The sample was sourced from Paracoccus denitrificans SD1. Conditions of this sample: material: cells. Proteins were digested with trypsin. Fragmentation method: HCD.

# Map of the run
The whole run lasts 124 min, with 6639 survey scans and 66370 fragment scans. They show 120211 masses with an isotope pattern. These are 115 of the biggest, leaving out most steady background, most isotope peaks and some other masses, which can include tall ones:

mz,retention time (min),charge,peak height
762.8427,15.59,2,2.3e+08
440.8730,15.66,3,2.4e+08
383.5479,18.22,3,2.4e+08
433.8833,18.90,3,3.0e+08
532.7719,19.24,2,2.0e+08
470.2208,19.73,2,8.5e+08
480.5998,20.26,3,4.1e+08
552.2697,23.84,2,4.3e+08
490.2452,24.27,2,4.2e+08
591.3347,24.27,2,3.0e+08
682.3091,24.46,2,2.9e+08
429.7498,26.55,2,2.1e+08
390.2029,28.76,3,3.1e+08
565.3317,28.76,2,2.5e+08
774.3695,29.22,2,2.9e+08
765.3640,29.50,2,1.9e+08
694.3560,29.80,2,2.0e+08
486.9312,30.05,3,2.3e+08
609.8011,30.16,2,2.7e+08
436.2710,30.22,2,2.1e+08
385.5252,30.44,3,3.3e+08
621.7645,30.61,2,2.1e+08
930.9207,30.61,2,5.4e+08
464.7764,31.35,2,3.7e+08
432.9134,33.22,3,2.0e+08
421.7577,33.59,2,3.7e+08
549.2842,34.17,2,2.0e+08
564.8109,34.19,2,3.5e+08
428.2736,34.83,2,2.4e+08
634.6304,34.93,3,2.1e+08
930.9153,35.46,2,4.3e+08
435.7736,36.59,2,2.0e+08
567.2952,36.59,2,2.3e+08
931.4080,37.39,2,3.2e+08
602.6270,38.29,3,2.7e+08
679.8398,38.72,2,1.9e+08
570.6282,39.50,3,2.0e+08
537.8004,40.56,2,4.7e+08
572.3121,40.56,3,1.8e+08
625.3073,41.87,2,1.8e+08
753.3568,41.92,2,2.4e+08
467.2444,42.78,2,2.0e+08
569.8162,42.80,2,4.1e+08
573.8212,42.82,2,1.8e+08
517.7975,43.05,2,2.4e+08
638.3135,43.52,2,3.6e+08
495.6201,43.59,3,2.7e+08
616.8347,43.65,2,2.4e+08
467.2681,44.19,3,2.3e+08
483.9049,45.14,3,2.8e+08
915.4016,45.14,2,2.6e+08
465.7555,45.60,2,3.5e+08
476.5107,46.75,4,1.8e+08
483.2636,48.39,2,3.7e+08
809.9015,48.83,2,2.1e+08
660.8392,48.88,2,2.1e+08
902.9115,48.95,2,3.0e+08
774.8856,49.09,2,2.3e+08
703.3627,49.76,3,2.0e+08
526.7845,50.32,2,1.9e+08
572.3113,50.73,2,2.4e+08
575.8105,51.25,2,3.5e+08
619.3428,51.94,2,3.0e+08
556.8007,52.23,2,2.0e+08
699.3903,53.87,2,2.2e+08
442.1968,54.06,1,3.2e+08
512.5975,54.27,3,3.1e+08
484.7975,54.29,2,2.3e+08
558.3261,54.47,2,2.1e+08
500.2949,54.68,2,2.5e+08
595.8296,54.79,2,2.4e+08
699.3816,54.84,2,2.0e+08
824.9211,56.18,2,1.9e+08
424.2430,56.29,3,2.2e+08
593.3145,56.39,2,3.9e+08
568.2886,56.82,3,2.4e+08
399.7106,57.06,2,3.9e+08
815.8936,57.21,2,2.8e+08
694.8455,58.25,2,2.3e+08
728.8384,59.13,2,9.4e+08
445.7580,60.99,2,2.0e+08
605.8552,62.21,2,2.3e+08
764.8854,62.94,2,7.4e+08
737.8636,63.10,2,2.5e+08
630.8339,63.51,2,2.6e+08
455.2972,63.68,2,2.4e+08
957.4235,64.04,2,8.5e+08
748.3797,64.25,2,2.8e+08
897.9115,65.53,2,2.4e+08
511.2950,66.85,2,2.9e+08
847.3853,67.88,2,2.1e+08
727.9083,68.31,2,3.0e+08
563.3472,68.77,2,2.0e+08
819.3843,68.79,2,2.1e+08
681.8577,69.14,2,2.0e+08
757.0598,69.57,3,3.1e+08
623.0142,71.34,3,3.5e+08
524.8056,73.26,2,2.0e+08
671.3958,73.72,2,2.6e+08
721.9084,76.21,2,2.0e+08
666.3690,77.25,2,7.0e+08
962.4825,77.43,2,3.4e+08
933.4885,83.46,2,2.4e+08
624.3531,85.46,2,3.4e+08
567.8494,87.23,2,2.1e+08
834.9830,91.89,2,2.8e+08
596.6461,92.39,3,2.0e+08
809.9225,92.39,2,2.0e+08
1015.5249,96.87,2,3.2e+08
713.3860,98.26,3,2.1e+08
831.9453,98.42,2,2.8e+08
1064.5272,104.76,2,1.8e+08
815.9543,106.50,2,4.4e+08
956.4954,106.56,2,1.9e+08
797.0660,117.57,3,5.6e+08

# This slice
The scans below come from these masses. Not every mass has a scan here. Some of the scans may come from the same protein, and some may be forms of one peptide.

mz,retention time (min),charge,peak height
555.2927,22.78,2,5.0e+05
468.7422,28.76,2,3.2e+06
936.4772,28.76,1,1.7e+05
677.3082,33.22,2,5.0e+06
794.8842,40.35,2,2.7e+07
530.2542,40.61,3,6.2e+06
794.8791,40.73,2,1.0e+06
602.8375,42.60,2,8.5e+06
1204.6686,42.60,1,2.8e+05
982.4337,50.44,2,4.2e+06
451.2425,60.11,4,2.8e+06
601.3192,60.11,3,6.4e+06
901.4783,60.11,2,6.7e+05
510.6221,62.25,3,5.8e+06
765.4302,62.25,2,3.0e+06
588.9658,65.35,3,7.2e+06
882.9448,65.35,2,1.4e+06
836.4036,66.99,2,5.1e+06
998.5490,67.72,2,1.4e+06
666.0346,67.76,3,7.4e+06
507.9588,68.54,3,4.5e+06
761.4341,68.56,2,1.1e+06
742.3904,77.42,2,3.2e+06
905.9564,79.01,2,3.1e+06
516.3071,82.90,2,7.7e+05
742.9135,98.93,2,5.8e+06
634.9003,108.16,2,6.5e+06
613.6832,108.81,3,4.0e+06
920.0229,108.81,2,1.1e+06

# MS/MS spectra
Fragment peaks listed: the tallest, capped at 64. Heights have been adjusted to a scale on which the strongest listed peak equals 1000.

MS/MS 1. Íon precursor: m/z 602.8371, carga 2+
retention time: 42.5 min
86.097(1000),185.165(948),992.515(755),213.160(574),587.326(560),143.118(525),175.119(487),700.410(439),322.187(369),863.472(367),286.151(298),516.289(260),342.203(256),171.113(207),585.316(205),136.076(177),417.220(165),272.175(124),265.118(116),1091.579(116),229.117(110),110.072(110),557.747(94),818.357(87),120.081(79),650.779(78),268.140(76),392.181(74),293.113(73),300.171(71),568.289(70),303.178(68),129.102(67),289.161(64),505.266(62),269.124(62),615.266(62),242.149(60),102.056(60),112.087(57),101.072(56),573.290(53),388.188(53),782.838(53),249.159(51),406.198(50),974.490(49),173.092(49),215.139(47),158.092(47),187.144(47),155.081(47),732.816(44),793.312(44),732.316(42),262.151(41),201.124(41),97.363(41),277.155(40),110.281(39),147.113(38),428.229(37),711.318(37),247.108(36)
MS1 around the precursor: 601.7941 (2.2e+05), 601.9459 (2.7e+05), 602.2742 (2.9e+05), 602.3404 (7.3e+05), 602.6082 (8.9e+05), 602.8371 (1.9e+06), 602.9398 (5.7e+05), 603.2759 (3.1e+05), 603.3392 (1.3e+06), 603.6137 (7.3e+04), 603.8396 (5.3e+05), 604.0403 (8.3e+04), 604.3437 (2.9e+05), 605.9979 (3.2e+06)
Top hit: IVEYLAVQNR (very high)
Source protein: Lon protease (lon, A1B832)
Fragment annotation: y1 at 175.119, y2 at 289.161, y3 at 417.220, y4 at 516.289, y5 at 587.326, y6 at 700.410, y7 at 863.472, y8 at 992.515, y9 at 1091.579, b2 at 213.160, b3 at 342.203, b4 at 505.266, y1-NH3 at 158.092, a2 at 185.165, internal AV-CO at 143.118, internal AV at 171.113, internal VE-CO at 201.124, internal VE at 229.117, internal YL-CO at 249.159, internal EY-CO at 265.118, internal YL at 277.155, internal EY at 293.113, internal EYL-H2O at 388.188, internal VEY at 392.181, internal EYL at 406.198, immonium L/I at 86.097, immonium Q at 101.072, immonium E at 102.056, immonium R-NH3 at 112.087, immonium Y at 136.076

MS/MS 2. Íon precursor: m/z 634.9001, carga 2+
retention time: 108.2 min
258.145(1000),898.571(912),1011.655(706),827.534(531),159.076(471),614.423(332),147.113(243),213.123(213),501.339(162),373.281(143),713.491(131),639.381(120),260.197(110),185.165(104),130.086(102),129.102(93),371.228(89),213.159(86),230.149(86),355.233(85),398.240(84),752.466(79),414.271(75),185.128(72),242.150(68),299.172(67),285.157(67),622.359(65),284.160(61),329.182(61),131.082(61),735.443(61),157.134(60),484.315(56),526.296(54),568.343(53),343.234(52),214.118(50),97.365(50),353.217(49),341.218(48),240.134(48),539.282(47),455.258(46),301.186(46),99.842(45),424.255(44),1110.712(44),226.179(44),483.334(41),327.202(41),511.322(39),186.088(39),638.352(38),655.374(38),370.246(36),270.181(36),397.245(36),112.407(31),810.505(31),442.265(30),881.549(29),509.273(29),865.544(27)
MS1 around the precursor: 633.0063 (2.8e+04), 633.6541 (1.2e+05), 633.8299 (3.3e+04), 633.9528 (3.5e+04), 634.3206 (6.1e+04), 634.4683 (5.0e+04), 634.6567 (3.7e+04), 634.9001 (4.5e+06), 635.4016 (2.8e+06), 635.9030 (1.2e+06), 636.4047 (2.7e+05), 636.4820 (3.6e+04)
Top hit: TGVLANVLQLLK (very high)
Source protein: Lon protease (lon, A1B832)
Fragment annotation: y1 at 147.113, y2 at 260.197, y3 at 373.281, y4 at 501.339, y5 at 614.423, y6 at 713.491, y7 at 827.534, y7^2 at 414.271, y8 at 898.571, y9 at 1011.655, b2 at 159.076, b3 at 258.145, b4 at 371.228, b5 at 442.265, b7 at 655.374, y1-H2O at 129.102, y1-NH3 at 130.086, y4-NH3 at 484.315, y7-NH3 at 810.505, y8-NH3 at 881.549, b3-H2O at 240.134, b4-H2O at 353.217, b5-H2O at 424.255, b6-NH3 at 539.282, b7-NH3 at 638.352, a2 at 131.082, a3 at 230.149, a4 at 343.234, internal LA-CO at 157.134, internal LA at 185.128, internal VL-CO at 185.165, internal AN at 186.088, internal VL at 213.159, internal NV at 214.118, internal LQ at 242.150, internal GVL at 270.181, internal ANV at 285.157, internal LAN at 299.172, internal NVL at 327.202, internal VLQ at 341.218, internal LQL at 355.233, internal VLAN at 398.240, internal NVLQ at 455.258

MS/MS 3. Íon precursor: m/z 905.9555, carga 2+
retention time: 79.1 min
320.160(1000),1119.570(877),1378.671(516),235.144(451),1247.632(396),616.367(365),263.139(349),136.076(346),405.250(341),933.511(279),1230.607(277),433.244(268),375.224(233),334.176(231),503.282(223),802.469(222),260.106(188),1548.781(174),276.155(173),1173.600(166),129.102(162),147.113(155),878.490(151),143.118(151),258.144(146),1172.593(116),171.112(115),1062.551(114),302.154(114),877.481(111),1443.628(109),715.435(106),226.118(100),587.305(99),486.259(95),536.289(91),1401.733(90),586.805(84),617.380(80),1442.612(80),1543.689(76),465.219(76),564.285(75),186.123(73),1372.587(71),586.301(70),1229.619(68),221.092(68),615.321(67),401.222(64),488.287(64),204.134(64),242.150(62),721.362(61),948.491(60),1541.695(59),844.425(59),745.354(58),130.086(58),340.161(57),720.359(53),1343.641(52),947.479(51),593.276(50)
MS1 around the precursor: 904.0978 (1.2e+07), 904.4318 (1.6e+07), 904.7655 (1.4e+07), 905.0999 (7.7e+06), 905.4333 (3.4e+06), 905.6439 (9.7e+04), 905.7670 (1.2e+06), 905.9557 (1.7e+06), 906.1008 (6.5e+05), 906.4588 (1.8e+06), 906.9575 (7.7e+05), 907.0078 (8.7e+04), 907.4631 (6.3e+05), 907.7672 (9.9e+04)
Top hit: VYGLMQGEMSVLQVEK (very high)
Source protein: Lon protease (lon, A1B832)
Fragment annotation: y1 at 147.113, y2 at 276.155, y3 at 375.224, y4 at 503.282, y5 at 616.367, y6 at 715.435, y7 at 802.469, y8 at 933.511, y9 at 1062.551, y10 at 1119.570, y11 at 1247.632, y12 at 1378.671, y14 at 1548.781, b2 at 263.139, b3 at 320.160, b4 at 433.244, b5 at 564.285, y1-H2O at 129.102, y1-NH3 at 130.086, y2-H2O at 258.144, y4-NH3 at 486.259, y11-H2O at 1229.619, y11-NH3 at 1230.607, b3-H2O at 302.154, a2 at 235.144, a4 at 405.250, a5 at 536.289, internal GL-CO at 143.118, internal GL at 171.112, internal YG at 221.092, internal LQ at 242.150, internal MQ at 260.106, internal YGL at 334.176, internal YGLM at 465.219, immonium Y at 136.076

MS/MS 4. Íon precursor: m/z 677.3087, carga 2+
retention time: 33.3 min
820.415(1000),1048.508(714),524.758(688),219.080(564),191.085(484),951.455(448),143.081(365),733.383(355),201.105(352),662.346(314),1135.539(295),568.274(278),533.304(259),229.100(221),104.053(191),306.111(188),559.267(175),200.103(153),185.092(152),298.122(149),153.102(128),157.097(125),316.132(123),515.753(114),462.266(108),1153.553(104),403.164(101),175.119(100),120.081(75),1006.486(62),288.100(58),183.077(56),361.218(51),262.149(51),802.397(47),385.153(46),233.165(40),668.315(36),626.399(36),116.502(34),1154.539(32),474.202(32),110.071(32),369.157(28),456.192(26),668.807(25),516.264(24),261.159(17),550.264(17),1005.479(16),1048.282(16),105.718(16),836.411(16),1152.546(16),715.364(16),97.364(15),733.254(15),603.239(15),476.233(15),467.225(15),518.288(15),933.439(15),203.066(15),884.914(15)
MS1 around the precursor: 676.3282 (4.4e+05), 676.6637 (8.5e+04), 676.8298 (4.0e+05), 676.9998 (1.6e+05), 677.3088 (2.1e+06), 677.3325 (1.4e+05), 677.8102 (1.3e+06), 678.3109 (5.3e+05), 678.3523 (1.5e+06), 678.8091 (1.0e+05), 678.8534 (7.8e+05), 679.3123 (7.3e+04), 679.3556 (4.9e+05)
Top hit: SMSPMSAEATVSR (very high)
Source protein: Lon protease (lon, A1B832)
Fragment annotation: y1 at 175.119, y2 at 262.149, y3 at 361.218, y4 at 462.266, y5 at 533.304, y6 at 662.346, y7 at 733.383, y8 at 820.415, y9 at 951.455, y9^2 at 476.233, y10 at 1048.508, y10^2 at 524.758, y11 at 1135.539, y11^2 at 568.274, b2 at 219.080, b3 at 306.111, b4 at 403.164, y8-H2O at 802.397, y9-H2O at 933.439, y9-H2O^2 at 467.225, y10-H2O^2 at 515.753, y11-H2O^2 at 559.267, b3-H2O at 288.100, b4-H2O at 385.153, a2 at 191.085, internal SP-CO at 157.097, internal SP at 185.092, internal PM-CO at 201.105, internal PM at 229.100, internal MSP-H2O at 298.122, internal MSP at 316.132, immonium M at 104.053

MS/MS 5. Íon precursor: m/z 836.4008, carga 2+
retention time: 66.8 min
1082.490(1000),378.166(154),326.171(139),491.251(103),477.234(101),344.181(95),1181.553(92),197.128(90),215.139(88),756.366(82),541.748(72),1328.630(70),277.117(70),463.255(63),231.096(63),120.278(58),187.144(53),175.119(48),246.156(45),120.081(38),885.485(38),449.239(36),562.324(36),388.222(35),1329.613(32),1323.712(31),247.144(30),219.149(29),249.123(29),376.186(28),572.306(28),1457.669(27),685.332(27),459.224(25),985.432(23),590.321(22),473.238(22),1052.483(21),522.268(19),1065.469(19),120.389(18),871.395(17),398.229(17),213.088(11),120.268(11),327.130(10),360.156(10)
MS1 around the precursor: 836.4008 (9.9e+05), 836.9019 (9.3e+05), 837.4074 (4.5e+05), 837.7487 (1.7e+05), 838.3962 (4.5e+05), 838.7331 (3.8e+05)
Top hit: ITEFVPNDAYFEAR (very high)
Source protein: Lon protease (lon, A1B832)
Fragment annotation: y1 at 175.119, y2 at 246.156, y4 at 522.268, y5 at 685.332, y6 at 756.366, y7 at 871.395, y8 at 985.432, y9 at 1082.490, y9^2 at 541.748, y10 at 1181.553, y11 at 1328.630, y12 at 1457.669, b2 at 215.139, b3 at 344.181, b4 at 491.251, b5 at 590.321, y9-NH3 at 1065.469, b2-H2O at 197.128, b3-H2O at 326.171, b4-H2O at 473.238, b5-H2O at 572.306, a2 at 187.144, a4 at 463.255, a5 at 562.324, internal TE-H2O at 213.088, internal FV-CO at 219.149, internal TE at 231.096, internal FV at 247.144, internal EF-CO at 249.123, internal EF at 277.117, internal PND at 327.130, internal TEF-H2O at 360.156, internal EFV at 376.186, internal TEF at 378.166, internal TEFV at 477.234, immonium F at 120.081

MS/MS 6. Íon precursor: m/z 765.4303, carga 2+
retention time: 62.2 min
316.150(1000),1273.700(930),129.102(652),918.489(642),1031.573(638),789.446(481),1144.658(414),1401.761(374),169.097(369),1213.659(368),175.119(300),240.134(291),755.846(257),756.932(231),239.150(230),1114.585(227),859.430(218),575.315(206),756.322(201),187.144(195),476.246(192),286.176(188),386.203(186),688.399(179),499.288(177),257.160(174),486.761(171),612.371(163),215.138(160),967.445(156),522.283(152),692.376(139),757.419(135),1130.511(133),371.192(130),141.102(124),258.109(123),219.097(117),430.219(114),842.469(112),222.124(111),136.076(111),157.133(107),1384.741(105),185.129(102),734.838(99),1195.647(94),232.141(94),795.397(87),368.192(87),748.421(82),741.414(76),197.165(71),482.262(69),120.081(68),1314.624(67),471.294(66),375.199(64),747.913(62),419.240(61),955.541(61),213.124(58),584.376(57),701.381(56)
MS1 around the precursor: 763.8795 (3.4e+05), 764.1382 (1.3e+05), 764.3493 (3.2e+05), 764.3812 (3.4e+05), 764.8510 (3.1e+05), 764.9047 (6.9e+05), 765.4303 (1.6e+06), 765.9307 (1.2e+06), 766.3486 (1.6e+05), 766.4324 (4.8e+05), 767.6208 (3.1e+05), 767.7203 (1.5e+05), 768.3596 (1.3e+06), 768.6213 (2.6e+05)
Top hit: KQELLETLVTAER (very high)
Source protein: Lon protease (lon, A1B832)
Fragment annotation: y1 at 175.119, y3 at 375.199, y4 at 476.246, y5 at 575.315, y6 at 688.399, y7 at 789.446, y8 at 918.489, y9 at 1031.573, y10 at 1144.658, y11 at 1273.700, y12 at 1401.761, y12^2 at 701.381, b2 at 257.160, b3 at 386.203, b4 at 499.288, b5 at 612.371, b6 at 741.414, b7 at 842.469, b8 at 955.541, y12-NH3 at 1384.741, y12-H2O^2 at 692.376, b2-H2O at 239.150, b2-NH3 at 240.134, b3-H2O at 368.192, b4-NH3 at 482.262, a4 at 471.294, a5 at 584.376, internal QE at 258.109, internal QEL at 371.192
Apparently also in the isolation window: TIALYGDYTLADGR/2 at m/z 764.88, with b2 at 215.138, y2 at 232.141, b3 at 286.176, y7 at 795.397, y9 at 967.445, y10 at 1130.511, y12 at 1314.624

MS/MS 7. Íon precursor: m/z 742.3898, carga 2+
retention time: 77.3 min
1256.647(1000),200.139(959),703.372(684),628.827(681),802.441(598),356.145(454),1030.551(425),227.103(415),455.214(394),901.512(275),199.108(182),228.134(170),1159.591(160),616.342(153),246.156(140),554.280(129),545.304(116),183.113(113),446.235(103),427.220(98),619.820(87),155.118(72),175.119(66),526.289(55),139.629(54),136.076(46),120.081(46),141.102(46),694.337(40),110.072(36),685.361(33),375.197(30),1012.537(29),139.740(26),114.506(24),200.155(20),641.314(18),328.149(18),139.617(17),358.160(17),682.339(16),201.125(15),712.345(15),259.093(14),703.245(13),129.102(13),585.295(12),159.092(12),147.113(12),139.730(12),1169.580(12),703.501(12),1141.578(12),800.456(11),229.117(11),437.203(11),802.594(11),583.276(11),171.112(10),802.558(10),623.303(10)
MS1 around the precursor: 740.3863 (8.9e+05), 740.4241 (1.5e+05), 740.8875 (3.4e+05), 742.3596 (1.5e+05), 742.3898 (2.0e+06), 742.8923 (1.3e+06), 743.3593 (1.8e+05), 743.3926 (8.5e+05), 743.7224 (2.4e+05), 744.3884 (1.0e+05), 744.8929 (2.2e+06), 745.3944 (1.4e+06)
Top hit: NIPEEVVSAVAEAR (very high)
Source protein: Lon protease (lon, A1B832)
Fragment annotation: y1 at 175.119, y2 at 246.156, y3 at 375.197, y4 at 446.235, y5 at 545.304, y6 at 616.342, y7 at 703.372, y8 at 802.441, y9 at 901.512, y10 at 1030.551, y11 at 1159.591, y12 at 1256.647, y12^2 at 628.827, y13^2 at 685.361, b2 at 228.134, b5 at 583.276, b6 at 682.339, y10-H2O at 1012.537, y11-H2O at 1141.578, y12-H2O^2 at 619.820, b4-NH3 at 437.203, a2 at 200.139, internal AV at 171.112, internal PE-CO at 199.108, internal EV-CO at 201.125, internal PE at 227.103, internal EV at 229.117, internal EE at 259.093, internal PEE at 356.145, internal EEV at 358.160, internal PEEV at 455.214, internal PEEVV at 554.280, internal PEEVVS at 641.314

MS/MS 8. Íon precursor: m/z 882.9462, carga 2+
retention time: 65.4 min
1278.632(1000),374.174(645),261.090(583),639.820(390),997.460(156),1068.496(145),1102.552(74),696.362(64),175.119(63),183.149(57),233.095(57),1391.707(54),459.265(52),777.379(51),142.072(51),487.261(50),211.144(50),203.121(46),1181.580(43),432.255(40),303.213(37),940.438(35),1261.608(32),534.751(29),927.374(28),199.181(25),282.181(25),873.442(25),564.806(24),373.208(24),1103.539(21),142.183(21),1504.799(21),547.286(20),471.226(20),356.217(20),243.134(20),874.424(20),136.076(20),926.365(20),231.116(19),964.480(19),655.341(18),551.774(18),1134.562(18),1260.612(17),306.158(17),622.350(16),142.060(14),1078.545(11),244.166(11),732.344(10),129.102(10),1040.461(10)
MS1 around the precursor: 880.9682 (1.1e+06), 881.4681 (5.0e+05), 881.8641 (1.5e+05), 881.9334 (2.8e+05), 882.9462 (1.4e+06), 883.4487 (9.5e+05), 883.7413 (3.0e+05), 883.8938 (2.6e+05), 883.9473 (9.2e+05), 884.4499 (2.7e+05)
Top hit: MEIIPLAGYTEDEKR (very high)
Source protein: Lon protease (lon, A1B832)
Fragment annotation: y1 at 175.119, y2 at 303.213, y3 at 432.255, y4 at 547.286, y6 at 777.379, y7 at 940.438, y8 at 997.460, y9 at 1068.496, y9^2 at 534.751, y10 at 1181.580, y11 at 1278.632, y11^2 at 639.820, y12 at 1391.707, y12^2 at 696.362, y13 at 1504.799, b2 at 261.090, b3 at 374.174, b4 at 487.261, y11-H2O at 1260.612, y11-NH3 at 1261.608, a2 at 233.095, a4 at 459.265, parent-NH3^2 at 874.424, internal IP-CO at 183.149, internal IP at 211.144, internal EI at 243.134, internal PLA at 282.181, internal EII at 356.217, immonium Y at 136.076

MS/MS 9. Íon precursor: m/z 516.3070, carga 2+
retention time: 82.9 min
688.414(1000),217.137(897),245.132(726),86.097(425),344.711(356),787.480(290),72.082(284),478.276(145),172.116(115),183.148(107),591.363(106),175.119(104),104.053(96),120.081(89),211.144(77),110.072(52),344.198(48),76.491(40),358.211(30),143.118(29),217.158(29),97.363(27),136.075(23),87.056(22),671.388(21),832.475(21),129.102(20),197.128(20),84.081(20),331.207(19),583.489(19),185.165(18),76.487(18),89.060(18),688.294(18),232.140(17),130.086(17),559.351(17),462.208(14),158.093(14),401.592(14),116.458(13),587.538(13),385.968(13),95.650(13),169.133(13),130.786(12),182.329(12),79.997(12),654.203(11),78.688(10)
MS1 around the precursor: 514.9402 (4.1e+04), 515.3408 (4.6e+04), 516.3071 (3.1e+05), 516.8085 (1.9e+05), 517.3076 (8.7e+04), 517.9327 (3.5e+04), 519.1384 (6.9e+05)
Top hit: MIVPLFVGR (very high)
Source protein: Lon protease (lon, A1B832)
Fragment annotation: y1 at 175.119, y2 at 232.140, y3 at 331.207, y4 at 478.276, y5 at 591.363, y6 at 688.414, y6^2 at 344.711, y7 at 787.480, b2 at 245.132, b3 at 344.198, y1-NH3 at 158.093, y6-NH3 at 671.388, a2 at 217.137, internal VP-CO at 169.133, internal PL-CO at 183.148, internal VP at 197.128, internal PL at 211.144, internal PLF at 358.211, immonium V at 72.082, immonium L/I at 86.097, immonium M at 104.053, immonium F at 120.081

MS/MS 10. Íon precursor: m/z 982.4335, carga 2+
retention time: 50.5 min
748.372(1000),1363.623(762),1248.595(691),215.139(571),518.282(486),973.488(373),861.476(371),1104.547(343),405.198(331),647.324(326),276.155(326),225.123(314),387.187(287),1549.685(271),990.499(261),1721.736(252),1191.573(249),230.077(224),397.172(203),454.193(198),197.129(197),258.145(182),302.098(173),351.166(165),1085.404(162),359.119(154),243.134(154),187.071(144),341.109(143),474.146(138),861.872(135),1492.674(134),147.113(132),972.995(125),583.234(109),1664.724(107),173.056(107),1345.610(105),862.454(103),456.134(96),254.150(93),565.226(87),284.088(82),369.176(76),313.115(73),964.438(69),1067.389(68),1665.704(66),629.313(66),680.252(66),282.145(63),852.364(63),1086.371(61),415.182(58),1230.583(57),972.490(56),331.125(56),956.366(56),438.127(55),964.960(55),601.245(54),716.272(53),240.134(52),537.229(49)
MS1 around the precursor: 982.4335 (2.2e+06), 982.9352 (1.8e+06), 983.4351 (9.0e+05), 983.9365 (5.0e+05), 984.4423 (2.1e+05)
Top hit: ELGDGEDGSNEITELEEK (very high)
Source protein: Lon protease (lon, A1B832)
Fragment annotation: y1 at 147.113, y2 at 276.155, y3 at 405.198, y4 at 518.282, y5 at 647.324, y6 at 748.372, y8 at 990.499, y9 at 1104.547, y10 at 1191.573, y11 at 1248.595, y12 at 1363.623, y13 at 1492.674, y14 at 1549.685, y15 at 1664.724, y16 at 1721.736, b2 at 243.134, b4 at 415.182, b6 at 601.245, b7 at 716.272, y2-H2O at 258.145, y3-H2O at 387.187, y5-H2O at 629.313, y8-H2O at 972.490, y11-H2O at 1230.583, y12-H2O at 1345.610, y16-H2O^2 at 852.364, b2-H2O at 225.123, b3-H2O at 282.145, b4-H2O at 397.172, b5-H2O at 454.193, b6-H2O at 583.234, b10-H2O at 956.366, b11-H2O at 1085.404, a2 at 215.139, internal GD at 173.056, internal GE at 187.071, internal GDG at 230.077, internal DGE-H2O at 284.088, internal DGE at 302.098, internal SNE-H2O at 313.115, internal SNE at 331.125, internal GDGE at 359.119

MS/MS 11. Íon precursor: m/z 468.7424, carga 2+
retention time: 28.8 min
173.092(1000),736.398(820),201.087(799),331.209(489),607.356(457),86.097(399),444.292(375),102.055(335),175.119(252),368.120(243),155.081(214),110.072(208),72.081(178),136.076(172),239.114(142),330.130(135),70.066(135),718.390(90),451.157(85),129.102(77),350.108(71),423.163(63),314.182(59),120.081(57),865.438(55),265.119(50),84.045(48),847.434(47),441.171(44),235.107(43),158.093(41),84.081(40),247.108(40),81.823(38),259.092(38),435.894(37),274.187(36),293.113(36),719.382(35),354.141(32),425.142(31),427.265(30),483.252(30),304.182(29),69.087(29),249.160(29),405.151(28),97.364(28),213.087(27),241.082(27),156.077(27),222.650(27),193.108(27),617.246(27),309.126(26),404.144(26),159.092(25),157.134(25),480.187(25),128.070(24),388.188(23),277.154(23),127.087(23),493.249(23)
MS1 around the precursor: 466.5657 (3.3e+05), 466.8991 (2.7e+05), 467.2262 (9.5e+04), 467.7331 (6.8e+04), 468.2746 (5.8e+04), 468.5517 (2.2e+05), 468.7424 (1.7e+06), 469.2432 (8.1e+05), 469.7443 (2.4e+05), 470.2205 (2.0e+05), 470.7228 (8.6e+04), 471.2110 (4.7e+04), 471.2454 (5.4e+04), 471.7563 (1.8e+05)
Top hit: AEEYLGVR (very high)
Source protein: Lon protease (lon, A1B832)
Fragment annotation: y1 at 175.119, y2 at 274.187, y3 at 331.209, y4 at 444.292, y4^2 at 222.650, y5 at 607.356, y5^2 at 304.182, y6 at 736.398, y7 at 865.438, b2 at 201.087, b3 at 330.130, y1-NH3 at 158.093, y3-NH3 at 314.182, y4-NH3 at 427.265, y6-H2O at 718.390, y7-H2O at 847.434, a2 at 173.092, internal EE-H2O at 241.082, internal YL-CO at 249.160, internal EE at 259.092, internal EY-CO at 265.119, internal YL at 277.154, internal EY at 293.113, immonium V at 72.081, immonium E-H2O at 84.045, immonium L/I at 86.097, immonium E at 102.055, immonium Y at 136.076

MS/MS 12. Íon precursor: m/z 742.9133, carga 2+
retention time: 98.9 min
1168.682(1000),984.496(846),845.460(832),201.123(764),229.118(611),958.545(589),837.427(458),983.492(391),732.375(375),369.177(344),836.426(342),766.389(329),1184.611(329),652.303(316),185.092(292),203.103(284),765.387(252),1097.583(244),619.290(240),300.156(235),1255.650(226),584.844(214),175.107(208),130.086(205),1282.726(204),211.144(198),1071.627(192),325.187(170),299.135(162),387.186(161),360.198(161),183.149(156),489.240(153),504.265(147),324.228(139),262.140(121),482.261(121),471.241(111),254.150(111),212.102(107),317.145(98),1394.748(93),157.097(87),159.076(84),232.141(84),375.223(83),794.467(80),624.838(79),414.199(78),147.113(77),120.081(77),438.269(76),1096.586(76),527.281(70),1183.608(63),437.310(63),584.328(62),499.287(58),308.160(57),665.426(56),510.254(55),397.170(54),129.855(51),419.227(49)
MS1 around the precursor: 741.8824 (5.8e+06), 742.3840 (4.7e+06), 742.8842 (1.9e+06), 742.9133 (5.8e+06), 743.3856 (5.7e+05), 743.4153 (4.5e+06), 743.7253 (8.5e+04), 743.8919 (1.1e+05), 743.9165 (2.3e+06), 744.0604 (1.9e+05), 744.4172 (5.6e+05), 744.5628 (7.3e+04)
Top hit: TTNPLILLDEIDK (very high)
Source protein: Lon protease (lon, A1B832)
Fragment annotation: y1 at 147.113, y2 at 262.140, y3 at 375.223, y4 at 504.265, y5 at 619.290, y6 at 732.375, y7 at 845.460, y8 at 958.545, y9 at 1071.627, y10 at 1168.682, y10^2 at 584.844, y11 at 1282.726, b2 at 203.103, b3 at 317.145, b4 at 414.199, b5 at 527.281, y1-NH3 at 130.086, b2-H2O at 185.092, b3-H2O at 299.135, b4-NH3 at 397.170, b5-NH3 at 510.254, a2 at 175.107, a5 at 499.287, internal PLI at 324.228, internal NPL at 325.187, internal PLIL at 437.310, internal NPLI at 438.269, internal LLDE at 471.241, internal PLILLD at 665.426
Apparently also in the isolation window: DIASLFALYEQGR/2 at m/z 741.88, with b2 at 229.118, y2 at 232.141, b3 at 300.156, y3 at 360.198, b4 at 387.186, y4 at 489.240, y5 at 652.303, y6 at 765.387, y7 at 836.426, y8 at 983.492, y10 at 1183.608

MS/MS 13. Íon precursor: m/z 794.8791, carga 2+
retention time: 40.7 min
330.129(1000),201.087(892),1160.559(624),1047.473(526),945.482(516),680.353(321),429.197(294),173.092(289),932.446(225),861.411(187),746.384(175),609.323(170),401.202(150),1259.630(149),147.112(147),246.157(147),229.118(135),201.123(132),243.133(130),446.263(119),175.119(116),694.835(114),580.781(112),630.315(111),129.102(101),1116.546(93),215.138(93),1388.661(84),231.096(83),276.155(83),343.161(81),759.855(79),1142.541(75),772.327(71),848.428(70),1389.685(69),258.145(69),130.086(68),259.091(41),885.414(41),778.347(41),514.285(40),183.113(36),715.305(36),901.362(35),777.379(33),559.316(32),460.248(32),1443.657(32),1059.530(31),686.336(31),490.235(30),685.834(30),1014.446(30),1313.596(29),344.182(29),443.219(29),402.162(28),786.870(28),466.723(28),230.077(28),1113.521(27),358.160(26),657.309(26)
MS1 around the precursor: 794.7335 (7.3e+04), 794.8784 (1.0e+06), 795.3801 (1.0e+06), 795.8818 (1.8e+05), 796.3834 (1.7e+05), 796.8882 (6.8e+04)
Top hit: AEEVLDADHYGLEK (very high)
Source protein: Lon protease (lon, A1B832)
Fragment annotation: y1 at 147.112, y2 at 276.155, y4 at 446.263, y5 at 609.323, y6 at 746.384, y7 at 861.411, y8 at 932.446, y8^2 at 466.723, y9 at 1047.473, y10 at 1160.559, y10^2 at 580.781, y11 at 1259.630, y11^2 at 630.315, y12 at 1388.661, y12^2 at 694.835, b2 at 201.087, b3 at 330.129, b4 at 429.197, b6 at 657.309, b12 at 1313.596, y1-H2O at 129.102, y1-NH3 at 130.086, y2-H2O at 258.145, y10-H2O at 1142.541, y12-H2O^2 at 685.834, a2 at 173.092, a4 at 401.202, internal EV-CO at 201.123, internal EV at 229.118, internal EE-CO at 231.096, internal EE at 259.091, internal EEV at 358.160, y12-H2O^2 iso1 at 686.336
Apparently also in the isolation window: IETEGNPTGMVVDAR/2 at m/z 794.88, with y1 at 175.119, b2 at 243.133, y2 at 246.157, b3 at 344.182, y4 at 460.248, y5 at 559.316, y8 at 848.428, y9 at 945.482, y10 at 1059.530, y11 at 1116.546

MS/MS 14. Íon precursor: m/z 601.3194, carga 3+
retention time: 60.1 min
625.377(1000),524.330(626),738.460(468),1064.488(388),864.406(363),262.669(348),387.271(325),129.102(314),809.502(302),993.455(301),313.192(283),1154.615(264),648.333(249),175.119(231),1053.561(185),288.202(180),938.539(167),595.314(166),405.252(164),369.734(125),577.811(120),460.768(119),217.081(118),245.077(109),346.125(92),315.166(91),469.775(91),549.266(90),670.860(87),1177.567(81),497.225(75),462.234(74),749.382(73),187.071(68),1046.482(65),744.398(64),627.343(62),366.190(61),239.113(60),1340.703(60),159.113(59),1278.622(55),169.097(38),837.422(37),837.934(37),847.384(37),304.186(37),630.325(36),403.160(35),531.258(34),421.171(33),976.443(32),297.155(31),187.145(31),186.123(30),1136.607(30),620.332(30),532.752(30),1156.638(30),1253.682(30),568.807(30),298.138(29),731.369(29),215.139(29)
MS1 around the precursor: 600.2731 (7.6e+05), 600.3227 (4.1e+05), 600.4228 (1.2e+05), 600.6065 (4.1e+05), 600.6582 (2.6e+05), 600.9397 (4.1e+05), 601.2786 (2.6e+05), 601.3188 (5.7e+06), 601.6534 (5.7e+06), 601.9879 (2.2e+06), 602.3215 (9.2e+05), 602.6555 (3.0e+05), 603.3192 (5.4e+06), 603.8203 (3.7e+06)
Top hit: KGEFSVTDEALTHVIR (very high)
Source protein: Lon protease (lon, A1B832)
Fragment annotation: y1 at 175.119, y2 at 288.202, y3 at 387.271, y4 at 524.330, y4^2 at 262.669, y5 at 625.377, y5^2 at 313.192, y6 at 738.460, y6^2 at 369.734, y7 at 809.502, y7^2 at 405.252, y8 at 938.539, y8^2 at 469.775, y9 at 1053.561, y10 at 1154.615, y10^2 at 577.811, y11 at 1253.682, y11^2 at 627.343, y12 at 1340.703, y12^2 at 670.860, y13^2 at 744.398, y15^2 at 837.422, b2 at 186.123, b3 at 315.166, b4 at 462.234, b5 at 549.266, b6 at 648.333, b7 at 749.382, b8 at 864.406, b9 at 993.455, b9^2 at 497.225, b10 at 1064.488, b10^2 at 532.752, b11 at 1177.567, b12 at 1278.622, y5-H2O^2 at 304.186, y8-H2O^2 at 460.768, y10-H2O at 1136.607, y10-H2O^2 at 568.807, b2-NH3 at 169.097, b3-H2O at 297.155, b3-NH3 at 298.138, b5-H2O at 531.258, b6-H2O at 630.325, b7-H2O at 731.369, b7-H2O^2 at 366.190, b8-NH3 at 847.384, b10-H2O at 1046.482, parent-H2O^3 at 595.314, internal GE at 187.071, internal LT-CO at 187.145, internal LT at 215.139, internal TD at 217.081, internal TH at 239.113, internal DE at 245.077, internal TDE at 346.125, internal GEFS at 421.171

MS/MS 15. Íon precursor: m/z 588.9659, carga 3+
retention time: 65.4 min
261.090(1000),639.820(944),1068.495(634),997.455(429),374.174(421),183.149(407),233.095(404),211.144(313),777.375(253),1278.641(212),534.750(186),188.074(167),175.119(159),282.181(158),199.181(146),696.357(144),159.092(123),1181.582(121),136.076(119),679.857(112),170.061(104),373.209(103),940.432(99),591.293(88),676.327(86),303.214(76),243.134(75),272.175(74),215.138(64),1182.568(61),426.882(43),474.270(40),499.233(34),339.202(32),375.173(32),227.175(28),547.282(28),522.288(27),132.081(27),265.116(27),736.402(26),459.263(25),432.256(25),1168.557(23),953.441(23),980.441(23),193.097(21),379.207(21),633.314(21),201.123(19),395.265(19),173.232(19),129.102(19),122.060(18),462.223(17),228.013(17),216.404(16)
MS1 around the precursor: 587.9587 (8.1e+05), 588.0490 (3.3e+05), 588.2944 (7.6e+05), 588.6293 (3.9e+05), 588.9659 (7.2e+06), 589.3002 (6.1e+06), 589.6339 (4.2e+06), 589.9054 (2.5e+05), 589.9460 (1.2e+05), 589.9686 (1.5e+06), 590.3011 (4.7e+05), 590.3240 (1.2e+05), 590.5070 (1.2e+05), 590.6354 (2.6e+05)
Same neutral mass as scan 8, in a different charge state and at about the same time. Recurring here: that scan's y7, y8, y9, y9^2, y10, y11, y11^2 and y12^2.
Top hit: MEIIPLAGYTEDEKR (very high)
Source protein: Lon protease (lon, A1B832)
Fragment annotation: y1 at 175.119, y2 at 303.214, y3 at 432.256, y4 at 547.282, y5 at 676.327, y6 at 777.375, y7 at 940.432, y8 at 997.455, y8^2 at 499.233, y9 at 1068.495, y9^2 at 534.750, y10 at 1181.582, y10^2 at 591.293, y11 at 1278.641, y11^2 at 639.820, y12^2 at 696.357, b2 at 261.090, b3 at 374.174, y8-NH3 at 980.441, a2 at 233.095, internal IP-CO at 183.149, internal II-CO at 199.181, internal IP at 211.144, internal EI-CO at 215.138, internal II at 227.175, internal EI at 243.134, internal YT at 265.116, internal PLA at 282.181, internal PLAG at 339.202, internal IPLA at 395.265, immonium Y at 136.076

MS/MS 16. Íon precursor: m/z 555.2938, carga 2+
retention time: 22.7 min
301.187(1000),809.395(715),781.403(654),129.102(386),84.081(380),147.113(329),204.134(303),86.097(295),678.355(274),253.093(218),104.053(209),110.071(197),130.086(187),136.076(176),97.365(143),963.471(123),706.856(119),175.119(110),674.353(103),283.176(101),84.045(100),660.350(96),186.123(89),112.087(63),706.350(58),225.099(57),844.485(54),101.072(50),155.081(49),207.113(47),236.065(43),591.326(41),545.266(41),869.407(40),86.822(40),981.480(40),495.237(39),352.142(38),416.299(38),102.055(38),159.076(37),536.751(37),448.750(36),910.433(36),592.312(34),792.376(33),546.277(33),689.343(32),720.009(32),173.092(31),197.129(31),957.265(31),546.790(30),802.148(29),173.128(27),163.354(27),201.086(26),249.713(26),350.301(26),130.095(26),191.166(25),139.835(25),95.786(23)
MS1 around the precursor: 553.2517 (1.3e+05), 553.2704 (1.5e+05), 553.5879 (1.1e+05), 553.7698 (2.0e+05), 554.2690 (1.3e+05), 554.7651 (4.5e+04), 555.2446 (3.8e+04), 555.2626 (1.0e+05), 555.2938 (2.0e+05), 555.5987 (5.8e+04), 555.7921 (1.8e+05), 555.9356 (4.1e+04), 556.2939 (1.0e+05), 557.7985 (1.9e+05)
Top hit: RTYIGSMPGK (very high)
Source protein: Lon protease (lon, A1B832)
Fragment annotation: y1 at 147.113, y2 at 204.134, y3 at 301.187, b5 at 591.326, b6 at 678.355, b7 at 809.395, b9 at 963.471, y1-H2O at 129.102, y1-NH3 at 130.086, y2-H2O at 186.123, y3-H2O at 283.176, b6-H2O at 660.350, b7-NH3 at 792.376, a7 at 781.403, internal PG at 155.081, immonium K-NH3 at 84.081, immonium L/I at 86.097, immonium M at 104.053, immonium R-NH3 at 112.087, immonium Y at 136.076

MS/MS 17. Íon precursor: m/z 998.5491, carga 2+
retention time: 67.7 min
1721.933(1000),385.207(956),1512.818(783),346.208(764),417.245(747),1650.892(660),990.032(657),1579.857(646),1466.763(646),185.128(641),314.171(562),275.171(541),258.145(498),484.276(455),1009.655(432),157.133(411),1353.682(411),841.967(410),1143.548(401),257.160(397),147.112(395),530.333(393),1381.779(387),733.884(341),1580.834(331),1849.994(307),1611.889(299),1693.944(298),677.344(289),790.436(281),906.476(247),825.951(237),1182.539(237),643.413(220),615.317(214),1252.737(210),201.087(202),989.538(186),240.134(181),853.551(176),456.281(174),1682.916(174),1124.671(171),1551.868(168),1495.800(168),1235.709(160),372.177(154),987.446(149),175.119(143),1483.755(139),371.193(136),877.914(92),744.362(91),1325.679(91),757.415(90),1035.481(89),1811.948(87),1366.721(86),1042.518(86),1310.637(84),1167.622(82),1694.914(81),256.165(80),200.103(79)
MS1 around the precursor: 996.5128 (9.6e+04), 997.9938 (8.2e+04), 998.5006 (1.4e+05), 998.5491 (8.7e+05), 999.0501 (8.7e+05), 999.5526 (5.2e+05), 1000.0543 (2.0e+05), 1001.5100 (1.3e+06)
Top hit: ALEAVMEQDRPILLAAQK (very high)
Source protein: Lon protease (lon, A1B832)
Fragment annotation: y1 at 147.112, y2 at 275.171, y3 at 346.208, y4 at 417.245, y5 at 530.333, y6 at 643.413, y8 at 853.551, y9 at 1009.655, y10 at 1124.671, y11 at 1252.737, y12 at 1381.779, y13 at 1512.818, y14 at 1611.889, y15 at 1682.916, y15^2 at 841.967, y16 at 1811.948, y16^2 at 906.476, b2 at 185.128, b3 at 314.171, b4 at 385.207, b5 at 484.276, b6 at 615.317, b7 at 744.362, b9 at 987.446, b10 at 1143.548, b12 at 1353.682, b12^2 at 677.344, b13 at 1466.763, b13^2 at 733.884, b14 at 1579.857, b14^2 at 790.436, b15 at 1650.892, b15^2 at 825.951, b16 at 1721.933, b17 at 1849.994, y2-H2O at 257.160, y2-NH3 at 258.145, y11-NH3 at 1235.709, y13-NH3 at 1495.800, a2 at 157.133, a5 at 456.281, a12 at 1325.679, parent-H2O^2 at 989.538, parent-NH3^2 at 990.032, internal AQ at 200.103, internal EA at 201.087, internal LAA at 256.165

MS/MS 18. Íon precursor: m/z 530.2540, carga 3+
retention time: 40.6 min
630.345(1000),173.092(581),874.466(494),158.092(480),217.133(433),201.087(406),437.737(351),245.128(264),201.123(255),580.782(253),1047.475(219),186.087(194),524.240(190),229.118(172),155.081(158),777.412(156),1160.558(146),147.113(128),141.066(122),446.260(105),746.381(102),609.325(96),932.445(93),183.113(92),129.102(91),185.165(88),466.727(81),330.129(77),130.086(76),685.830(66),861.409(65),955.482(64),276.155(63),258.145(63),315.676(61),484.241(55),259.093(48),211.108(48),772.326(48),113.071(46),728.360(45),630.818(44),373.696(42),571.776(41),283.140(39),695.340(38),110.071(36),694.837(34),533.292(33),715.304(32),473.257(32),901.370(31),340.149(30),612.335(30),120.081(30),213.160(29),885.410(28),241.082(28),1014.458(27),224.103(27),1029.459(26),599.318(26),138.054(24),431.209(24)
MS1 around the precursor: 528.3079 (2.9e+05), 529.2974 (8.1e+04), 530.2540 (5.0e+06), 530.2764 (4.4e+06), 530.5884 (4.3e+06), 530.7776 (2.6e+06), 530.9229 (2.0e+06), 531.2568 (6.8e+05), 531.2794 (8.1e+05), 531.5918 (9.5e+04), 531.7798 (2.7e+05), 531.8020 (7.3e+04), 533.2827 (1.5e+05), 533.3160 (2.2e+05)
Same neutral mass as scan 13, in a different charge state and at about the same time. Recurring here: scan 13's y6, y7, y8, y8^2, y9, y10, y10^2 and y12^2.
Top hit: AEEVLDADHYGLEK (very high)
Source protein: Lon protease (lon, A1B832)
Fragment annotation: y1 at 147.113, y2 at 276.155, y4 at 446.260, y5 at 609.325, y6 at 746.381, y6^2 at 373.696, y7 at 861.409, y7^2 at 431.209, y8 at 932.445, y8^2 at 466.727, y9 at 1047.475, y9^2 at 524.240, y10 at 1160.558, y10^2 at 580.782, y12^2 at 694.837, b2 at 201.087, b3 at 330.129, y1-H2O at 129.102, y1-NH3 at 130.086, y2-H2O at 258.145, y9-H2O at 1029.459, y10-H2O^2 at 571.776, y12-H2O^2 at 685.830, a2 at 173.092, immonium H at 110.071, y12^2 iso1 at 695.340

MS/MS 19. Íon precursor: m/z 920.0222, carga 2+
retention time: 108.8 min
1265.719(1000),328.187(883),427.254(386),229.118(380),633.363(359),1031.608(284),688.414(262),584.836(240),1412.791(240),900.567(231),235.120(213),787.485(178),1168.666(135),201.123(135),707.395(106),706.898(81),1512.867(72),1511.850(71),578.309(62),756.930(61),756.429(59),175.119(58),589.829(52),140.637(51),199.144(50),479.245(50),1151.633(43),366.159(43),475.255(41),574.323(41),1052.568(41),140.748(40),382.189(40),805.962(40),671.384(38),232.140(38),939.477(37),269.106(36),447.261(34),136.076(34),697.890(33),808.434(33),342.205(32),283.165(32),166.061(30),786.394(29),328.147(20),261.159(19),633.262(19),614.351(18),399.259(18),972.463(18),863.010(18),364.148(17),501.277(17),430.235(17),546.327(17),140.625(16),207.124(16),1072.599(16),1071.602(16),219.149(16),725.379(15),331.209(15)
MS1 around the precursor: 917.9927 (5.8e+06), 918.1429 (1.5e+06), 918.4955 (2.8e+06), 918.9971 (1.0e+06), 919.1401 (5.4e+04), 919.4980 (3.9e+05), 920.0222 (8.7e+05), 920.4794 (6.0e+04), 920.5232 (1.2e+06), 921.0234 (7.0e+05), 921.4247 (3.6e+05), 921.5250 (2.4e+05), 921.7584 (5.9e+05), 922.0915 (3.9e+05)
Compared with scan 9, this peptide measures about 807.43 Da heavier. Shared peaks include that scan's y1, y2, y3, y6 and y7. Moved by the same mass: that scan's b2 to 1052.568 (b9 here), b3 to 1151.633 (b10 here).
Top hit: DIVVFPHMIVPLFVGR (very high)
Source protein: Lon protease (lon, A1B832)
Fragment annotation: y1 at 175.119, y2 at 232.140, y3 at 331.209, y6 at 688.414, y7 at 787.485, y8 at 900.567, y9 at 1031.608, y10 at 1168.666, y10^2 at 584.836, y11 at 1265.719, y11^2 at 633.363, y12 at 1412.791, y12^2 at 706.898, y13 at 1511.850, y13^2 at 756.429, y14^2 at 805.962, b2 at 229.118, b3 at 328.187, b4 at 427.254, b5 at 574.323, b7 at 808.434, b8 at 939.477, b9 at 1052.568, b10 at 1151.633, a2 at 201.123, a4 at 399.259, a5 at 546.327, internal VV at 199.144, internal PH-CO at 207.124, internal PH at 235.120, internal LF at 261.159, internal HM at 269.106, internal PHM at 366.159, internal FPH at 382.189, internal PHMI at 479.245, internal PHMIV at 578.309, y12^2 iso1 at 707.395, y13^2 iso1 at 756.930

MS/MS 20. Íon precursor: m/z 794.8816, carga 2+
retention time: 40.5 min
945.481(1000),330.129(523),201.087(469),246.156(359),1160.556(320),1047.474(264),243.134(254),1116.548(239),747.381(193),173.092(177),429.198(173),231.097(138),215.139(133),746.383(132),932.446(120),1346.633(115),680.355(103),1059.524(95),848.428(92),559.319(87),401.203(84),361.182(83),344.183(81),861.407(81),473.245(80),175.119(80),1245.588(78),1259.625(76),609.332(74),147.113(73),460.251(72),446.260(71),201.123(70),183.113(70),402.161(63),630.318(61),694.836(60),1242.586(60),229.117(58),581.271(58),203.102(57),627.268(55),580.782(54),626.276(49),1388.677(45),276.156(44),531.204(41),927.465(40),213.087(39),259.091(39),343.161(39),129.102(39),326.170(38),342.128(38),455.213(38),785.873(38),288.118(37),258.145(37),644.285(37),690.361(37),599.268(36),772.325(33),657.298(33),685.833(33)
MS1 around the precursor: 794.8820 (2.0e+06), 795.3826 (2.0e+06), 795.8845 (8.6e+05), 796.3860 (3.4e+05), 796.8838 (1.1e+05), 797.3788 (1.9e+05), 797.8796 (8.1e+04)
The same precursor as scan 13 and at about the same time. Shared peaks include that scan's y8, y9, y10, y10^2, y11, y11^2, y12 and y12^2.
Top hit: AEEVLDADHYGLEK (very high)
Source protein: Lon protease (lon, A1B832)
Fragment annotation: y1 at 147.113, y2 at 276.156, y4 at 446.260, y6 at 746.383, y7 at 861.407, y8 at 932.446, y9 at 1047.474, y10 at 1160.556, y10^2 at 580.782, y11 at 1259.625, y11^2 at 630.318, y12 at 1388.677, y12^2 at 694.836, b2 at 201.087, b3 at 330.129, b4 at 429.198, y1-H2O at 129.102, y2-H2O at 258.145, y12-H2O^2 at 685.833, a2 at 173.092, a4 at 401.203, parent-H2O^2 at 785.873, internal EV-CO at 201.123, internal EV at 229.117, internal EE-CO at 231.097, internal EE at 259.091
Apparently also in the isolation window: IETEGNPTGMVVDAR/2 at m/z 794.88, with y1 at 175.119, b2 at 243.134, y2 at 246.156, b3 at 344.183, y3 at 361.182, y4 at 460.251, y5 at 559.319, b6 at 644.285, y6 at 690.361, y7 at 747.381, y8 at 848.428, y9 at 945.481, y10 at 1059.524, y11 at 1116.548, y12 at 1245.588, y13 at 1346.633

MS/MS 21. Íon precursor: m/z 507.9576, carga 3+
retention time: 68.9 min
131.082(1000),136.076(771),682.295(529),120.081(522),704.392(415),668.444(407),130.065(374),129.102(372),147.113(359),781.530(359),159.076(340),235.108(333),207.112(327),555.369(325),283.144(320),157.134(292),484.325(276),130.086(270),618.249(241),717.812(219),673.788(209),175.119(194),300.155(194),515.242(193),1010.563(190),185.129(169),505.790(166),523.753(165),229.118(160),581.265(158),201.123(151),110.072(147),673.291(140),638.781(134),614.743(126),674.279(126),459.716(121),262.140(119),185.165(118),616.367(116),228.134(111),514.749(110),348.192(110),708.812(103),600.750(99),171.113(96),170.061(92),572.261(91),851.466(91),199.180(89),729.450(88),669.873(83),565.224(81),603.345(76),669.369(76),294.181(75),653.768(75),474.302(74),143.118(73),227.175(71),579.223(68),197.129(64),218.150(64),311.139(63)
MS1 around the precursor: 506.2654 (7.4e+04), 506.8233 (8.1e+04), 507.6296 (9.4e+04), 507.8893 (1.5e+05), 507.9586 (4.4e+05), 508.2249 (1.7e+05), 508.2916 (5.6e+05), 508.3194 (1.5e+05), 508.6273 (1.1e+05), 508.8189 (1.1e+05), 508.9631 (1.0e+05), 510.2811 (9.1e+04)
Top hit: LADLVSGHLGIALDK (very high)
Source protein: Lon protease (lon, A1B832)
Fragment annotation: y1 at 147.113, y2 at 262.140, y6 at 616.367, y7 at 729.450, y10 at 1010.563, y10^2 at 505.790, y13^2 at 669.369, b2 at 185.129, b3 at 300.155, y1-H2O at 129.102, y1-NH3 at 130.086, y12-NH3^2 at 603.345, a2 at 157.134, immonium H at 110.072, y13^2 iso1 at 669.873
Apparently also in the isolation window: AYLLAPIVR/2 at m/z 508.32, with y1 at 175.119, b2 at 235.108, b3 at 348.192, y4 at 484.325, y6 at 668.444, y7 at 781.530

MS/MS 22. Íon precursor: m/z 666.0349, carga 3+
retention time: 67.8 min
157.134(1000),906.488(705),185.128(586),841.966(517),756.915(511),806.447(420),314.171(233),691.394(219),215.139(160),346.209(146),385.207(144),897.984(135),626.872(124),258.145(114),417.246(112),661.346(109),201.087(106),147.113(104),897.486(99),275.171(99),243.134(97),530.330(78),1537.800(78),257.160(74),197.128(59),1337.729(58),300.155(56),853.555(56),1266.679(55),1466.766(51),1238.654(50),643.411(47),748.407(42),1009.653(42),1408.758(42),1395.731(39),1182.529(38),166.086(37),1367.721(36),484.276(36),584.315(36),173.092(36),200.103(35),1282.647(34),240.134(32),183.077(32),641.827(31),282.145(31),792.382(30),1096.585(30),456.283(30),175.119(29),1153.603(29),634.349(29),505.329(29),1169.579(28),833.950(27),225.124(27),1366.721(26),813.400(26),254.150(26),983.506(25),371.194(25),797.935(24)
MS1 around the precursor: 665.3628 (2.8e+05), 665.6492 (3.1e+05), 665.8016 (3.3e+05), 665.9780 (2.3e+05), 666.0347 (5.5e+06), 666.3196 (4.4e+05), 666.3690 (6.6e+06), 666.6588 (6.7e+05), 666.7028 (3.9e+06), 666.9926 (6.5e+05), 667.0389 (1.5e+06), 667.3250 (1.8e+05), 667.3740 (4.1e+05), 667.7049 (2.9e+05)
The same neutral mass as scan 17, at another charge and at about the same time. Shared peaks include that scan's y3, y4, y5, y6, y8, y9, y15^2 and y16^2.
Top hit: ALEAVMEQDRPILLAAQK (very high)
Source protein: Lon protease (lon, A1B832)
Fragment annotation: y1 at 147.113, y2 at 275.171, y3 at 346.209, y4 at 417.246, y5 at 530.330, y6 at 643.411, y8 at 853.555, y9 at 1009.653, y9^2 at 505.329, y11^2 at 626.872, y12^2 at 691.394, y13^2 at 756.915, y14^2 at 806.447, y15^2 at 841.966, y16^2 at 906.488, b2 at 185.128, b3 at 314.171, b4 at 385.207, b5 at 484.276, b13 at 1466.766, y2-H2O at 257.160, y2-NH3 at 258.145, y13-NH3^2 at 748.407, y14-NH3^2 at 797.935, y16-H2O^2 at 897.486, a2 at 157.134, a5 at 456.283, internal EA-CO at 173.092, internal EA-H2O at 183.077, internal AQ at 200.103, internal EA at 201.087, internal LE-CO at 215.139, internal LE-H2O at 225.124, internal LE at 243.134, internal EAV-H2O at 282.145, internal EAV at 300.155, y16-H2O^2 iso1 at 897.984

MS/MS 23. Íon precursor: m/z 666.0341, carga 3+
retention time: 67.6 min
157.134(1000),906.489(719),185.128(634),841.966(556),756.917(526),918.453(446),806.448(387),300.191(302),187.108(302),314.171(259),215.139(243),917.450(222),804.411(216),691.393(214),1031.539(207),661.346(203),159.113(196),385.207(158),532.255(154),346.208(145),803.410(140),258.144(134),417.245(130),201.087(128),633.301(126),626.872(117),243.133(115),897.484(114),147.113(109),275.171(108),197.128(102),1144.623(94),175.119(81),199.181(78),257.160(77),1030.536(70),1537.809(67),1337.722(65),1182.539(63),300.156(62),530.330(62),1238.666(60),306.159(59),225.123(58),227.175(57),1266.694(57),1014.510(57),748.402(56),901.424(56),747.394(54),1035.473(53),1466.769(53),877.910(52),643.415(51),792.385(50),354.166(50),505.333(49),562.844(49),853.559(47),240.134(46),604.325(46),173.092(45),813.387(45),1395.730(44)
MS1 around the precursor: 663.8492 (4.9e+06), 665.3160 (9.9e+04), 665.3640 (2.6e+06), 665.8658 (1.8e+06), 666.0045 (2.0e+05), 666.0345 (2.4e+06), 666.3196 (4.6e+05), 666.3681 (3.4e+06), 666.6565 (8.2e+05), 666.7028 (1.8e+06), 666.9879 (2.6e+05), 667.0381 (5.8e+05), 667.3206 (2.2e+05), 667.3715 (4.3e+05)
Same precursor as scan 22 and at about the same time. Shared peaks include that scan's y8, y9^2, y11^2, y12^2, y13^2, y14^2, y15^2 and y16^2.
Top hit: ALEAVMEQDRPILLAAQK (very high)
Source protein: Lon protease (lon, A1B832)
Fragment annotation: y1 at 147.113, y2 at 275.171, y3 at 346.208, y4 at 417.245, y5 at 530.330, y6 at 643.415, y8 at 853.559, y9^2 at 505.333, y10^2 at 562.844, y11^2 at 626.872, y12^2 at 691.393, y13^2 at 756.917, y14^2 at 806.448, y15^2 at 841.966, y16^2 at 906.489, b2 at 185.128, b3 at 314.171, b4 at 385.207, b13 at 1466.769, y2-H2O at 257.160, y2-NH3 at 258.144, y13-NH3^2 at 748.402, y16-H2O^2 at 897.484, a2 at 157.134, internal EA-CO at 173.092, internal IL-CO at 199.181, internal EA at 201.087, internal IL at 227.175, internal EAV at 300.156
Apparently also in the isolation window: EIELSDKFENMGAQMVR/3 at m/z 666.32, with y1 at 175.119, b2 at 243.133, y5 at 604.325, y6 at 661.346, y7 at 792.385, y9 at 1035.473, y10 at 1182.539

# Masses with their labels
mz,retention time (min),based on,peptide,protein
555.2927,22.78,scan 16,RTYIGSMPGK,lon
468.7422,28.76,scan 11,AEEYLGVR,lon
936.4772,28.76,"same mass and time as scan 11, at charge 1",AEEYLGVR,lon
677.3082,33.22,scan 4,SMSPMSAEATVSR,lon
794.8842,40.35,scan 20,AEEVLDADHYGLEK,lon
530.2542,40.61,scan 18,AEEVLDADHYGLEK,lon
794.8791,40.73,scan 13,AEEVLDADHYGLEK,lon
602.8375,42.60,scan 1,IVEYLAVQNR,lon
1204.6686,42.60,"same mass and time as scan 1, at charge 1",IVEYLAVQNR,lon
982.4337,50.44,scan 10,ELGDGEDGSNEITELEEK,lon
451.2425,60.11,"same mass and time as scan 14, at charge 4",KGEFSVTDEALTHVIR,lon
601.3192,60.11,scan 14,KGEFSVTDEALTHVIR,lon
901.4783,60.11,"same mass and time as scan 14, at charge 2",KGEFSVTDEALTHVIR,lon
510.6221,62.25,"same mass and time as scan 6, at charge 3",KQELLETLVTAER,lon
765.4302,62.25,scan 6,KQELLETLVTAER,lon
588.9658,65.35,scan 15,MEIIPLAGYTEDEKR,lon
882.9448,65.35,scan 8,MEIIPLAGYTEDEKR,lon
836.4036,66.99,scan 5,ITEFVPNDAYFEAR,lon
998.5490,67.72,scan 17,ALEAVMEQDRPILLAAQK,lon
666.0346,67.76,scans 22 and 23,ALEAVMEQDRPILLAAQK,lon
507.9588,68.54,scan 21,LADLVSGHLGIALDK,lon
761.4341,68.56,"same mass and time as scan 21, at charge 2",LADLVSGHLGIALDK,lon
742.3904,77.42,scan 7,NIPEEVVSAVAEAR,lon
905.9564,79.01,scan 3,VYGLMQGEMSVLQVEK,lon
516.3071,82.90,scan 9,MIVPLFVGR,lon
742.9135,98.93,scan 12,TTNPLILLDEIDK,lon
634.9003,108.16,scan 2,TGVLANVLQLLK,lon
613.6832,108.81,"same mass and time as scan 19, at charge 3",DIVVFPHMIVPLFVGR,lon
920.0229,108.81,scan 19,DIVVFPHMIVPLFVGR,lon

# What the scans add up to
- Scans 1, 2, 3, 4, 5, 6, 7, 8, 9, 10, 11, 12, 13, 14, 15, 16, 17, 18, 19, 20, 21, 22 and 23: 18 peptides of Lon protease (lon, A1B832). These scans cover residues 16-31, 37-54, 69-80, 98-111, 145-158, 163-190, 194-209, 238-255, 278-290, 314-327, 332-341, 394-403, 413-425, 483-497, 516-531 and 572-579 of its 805 residues.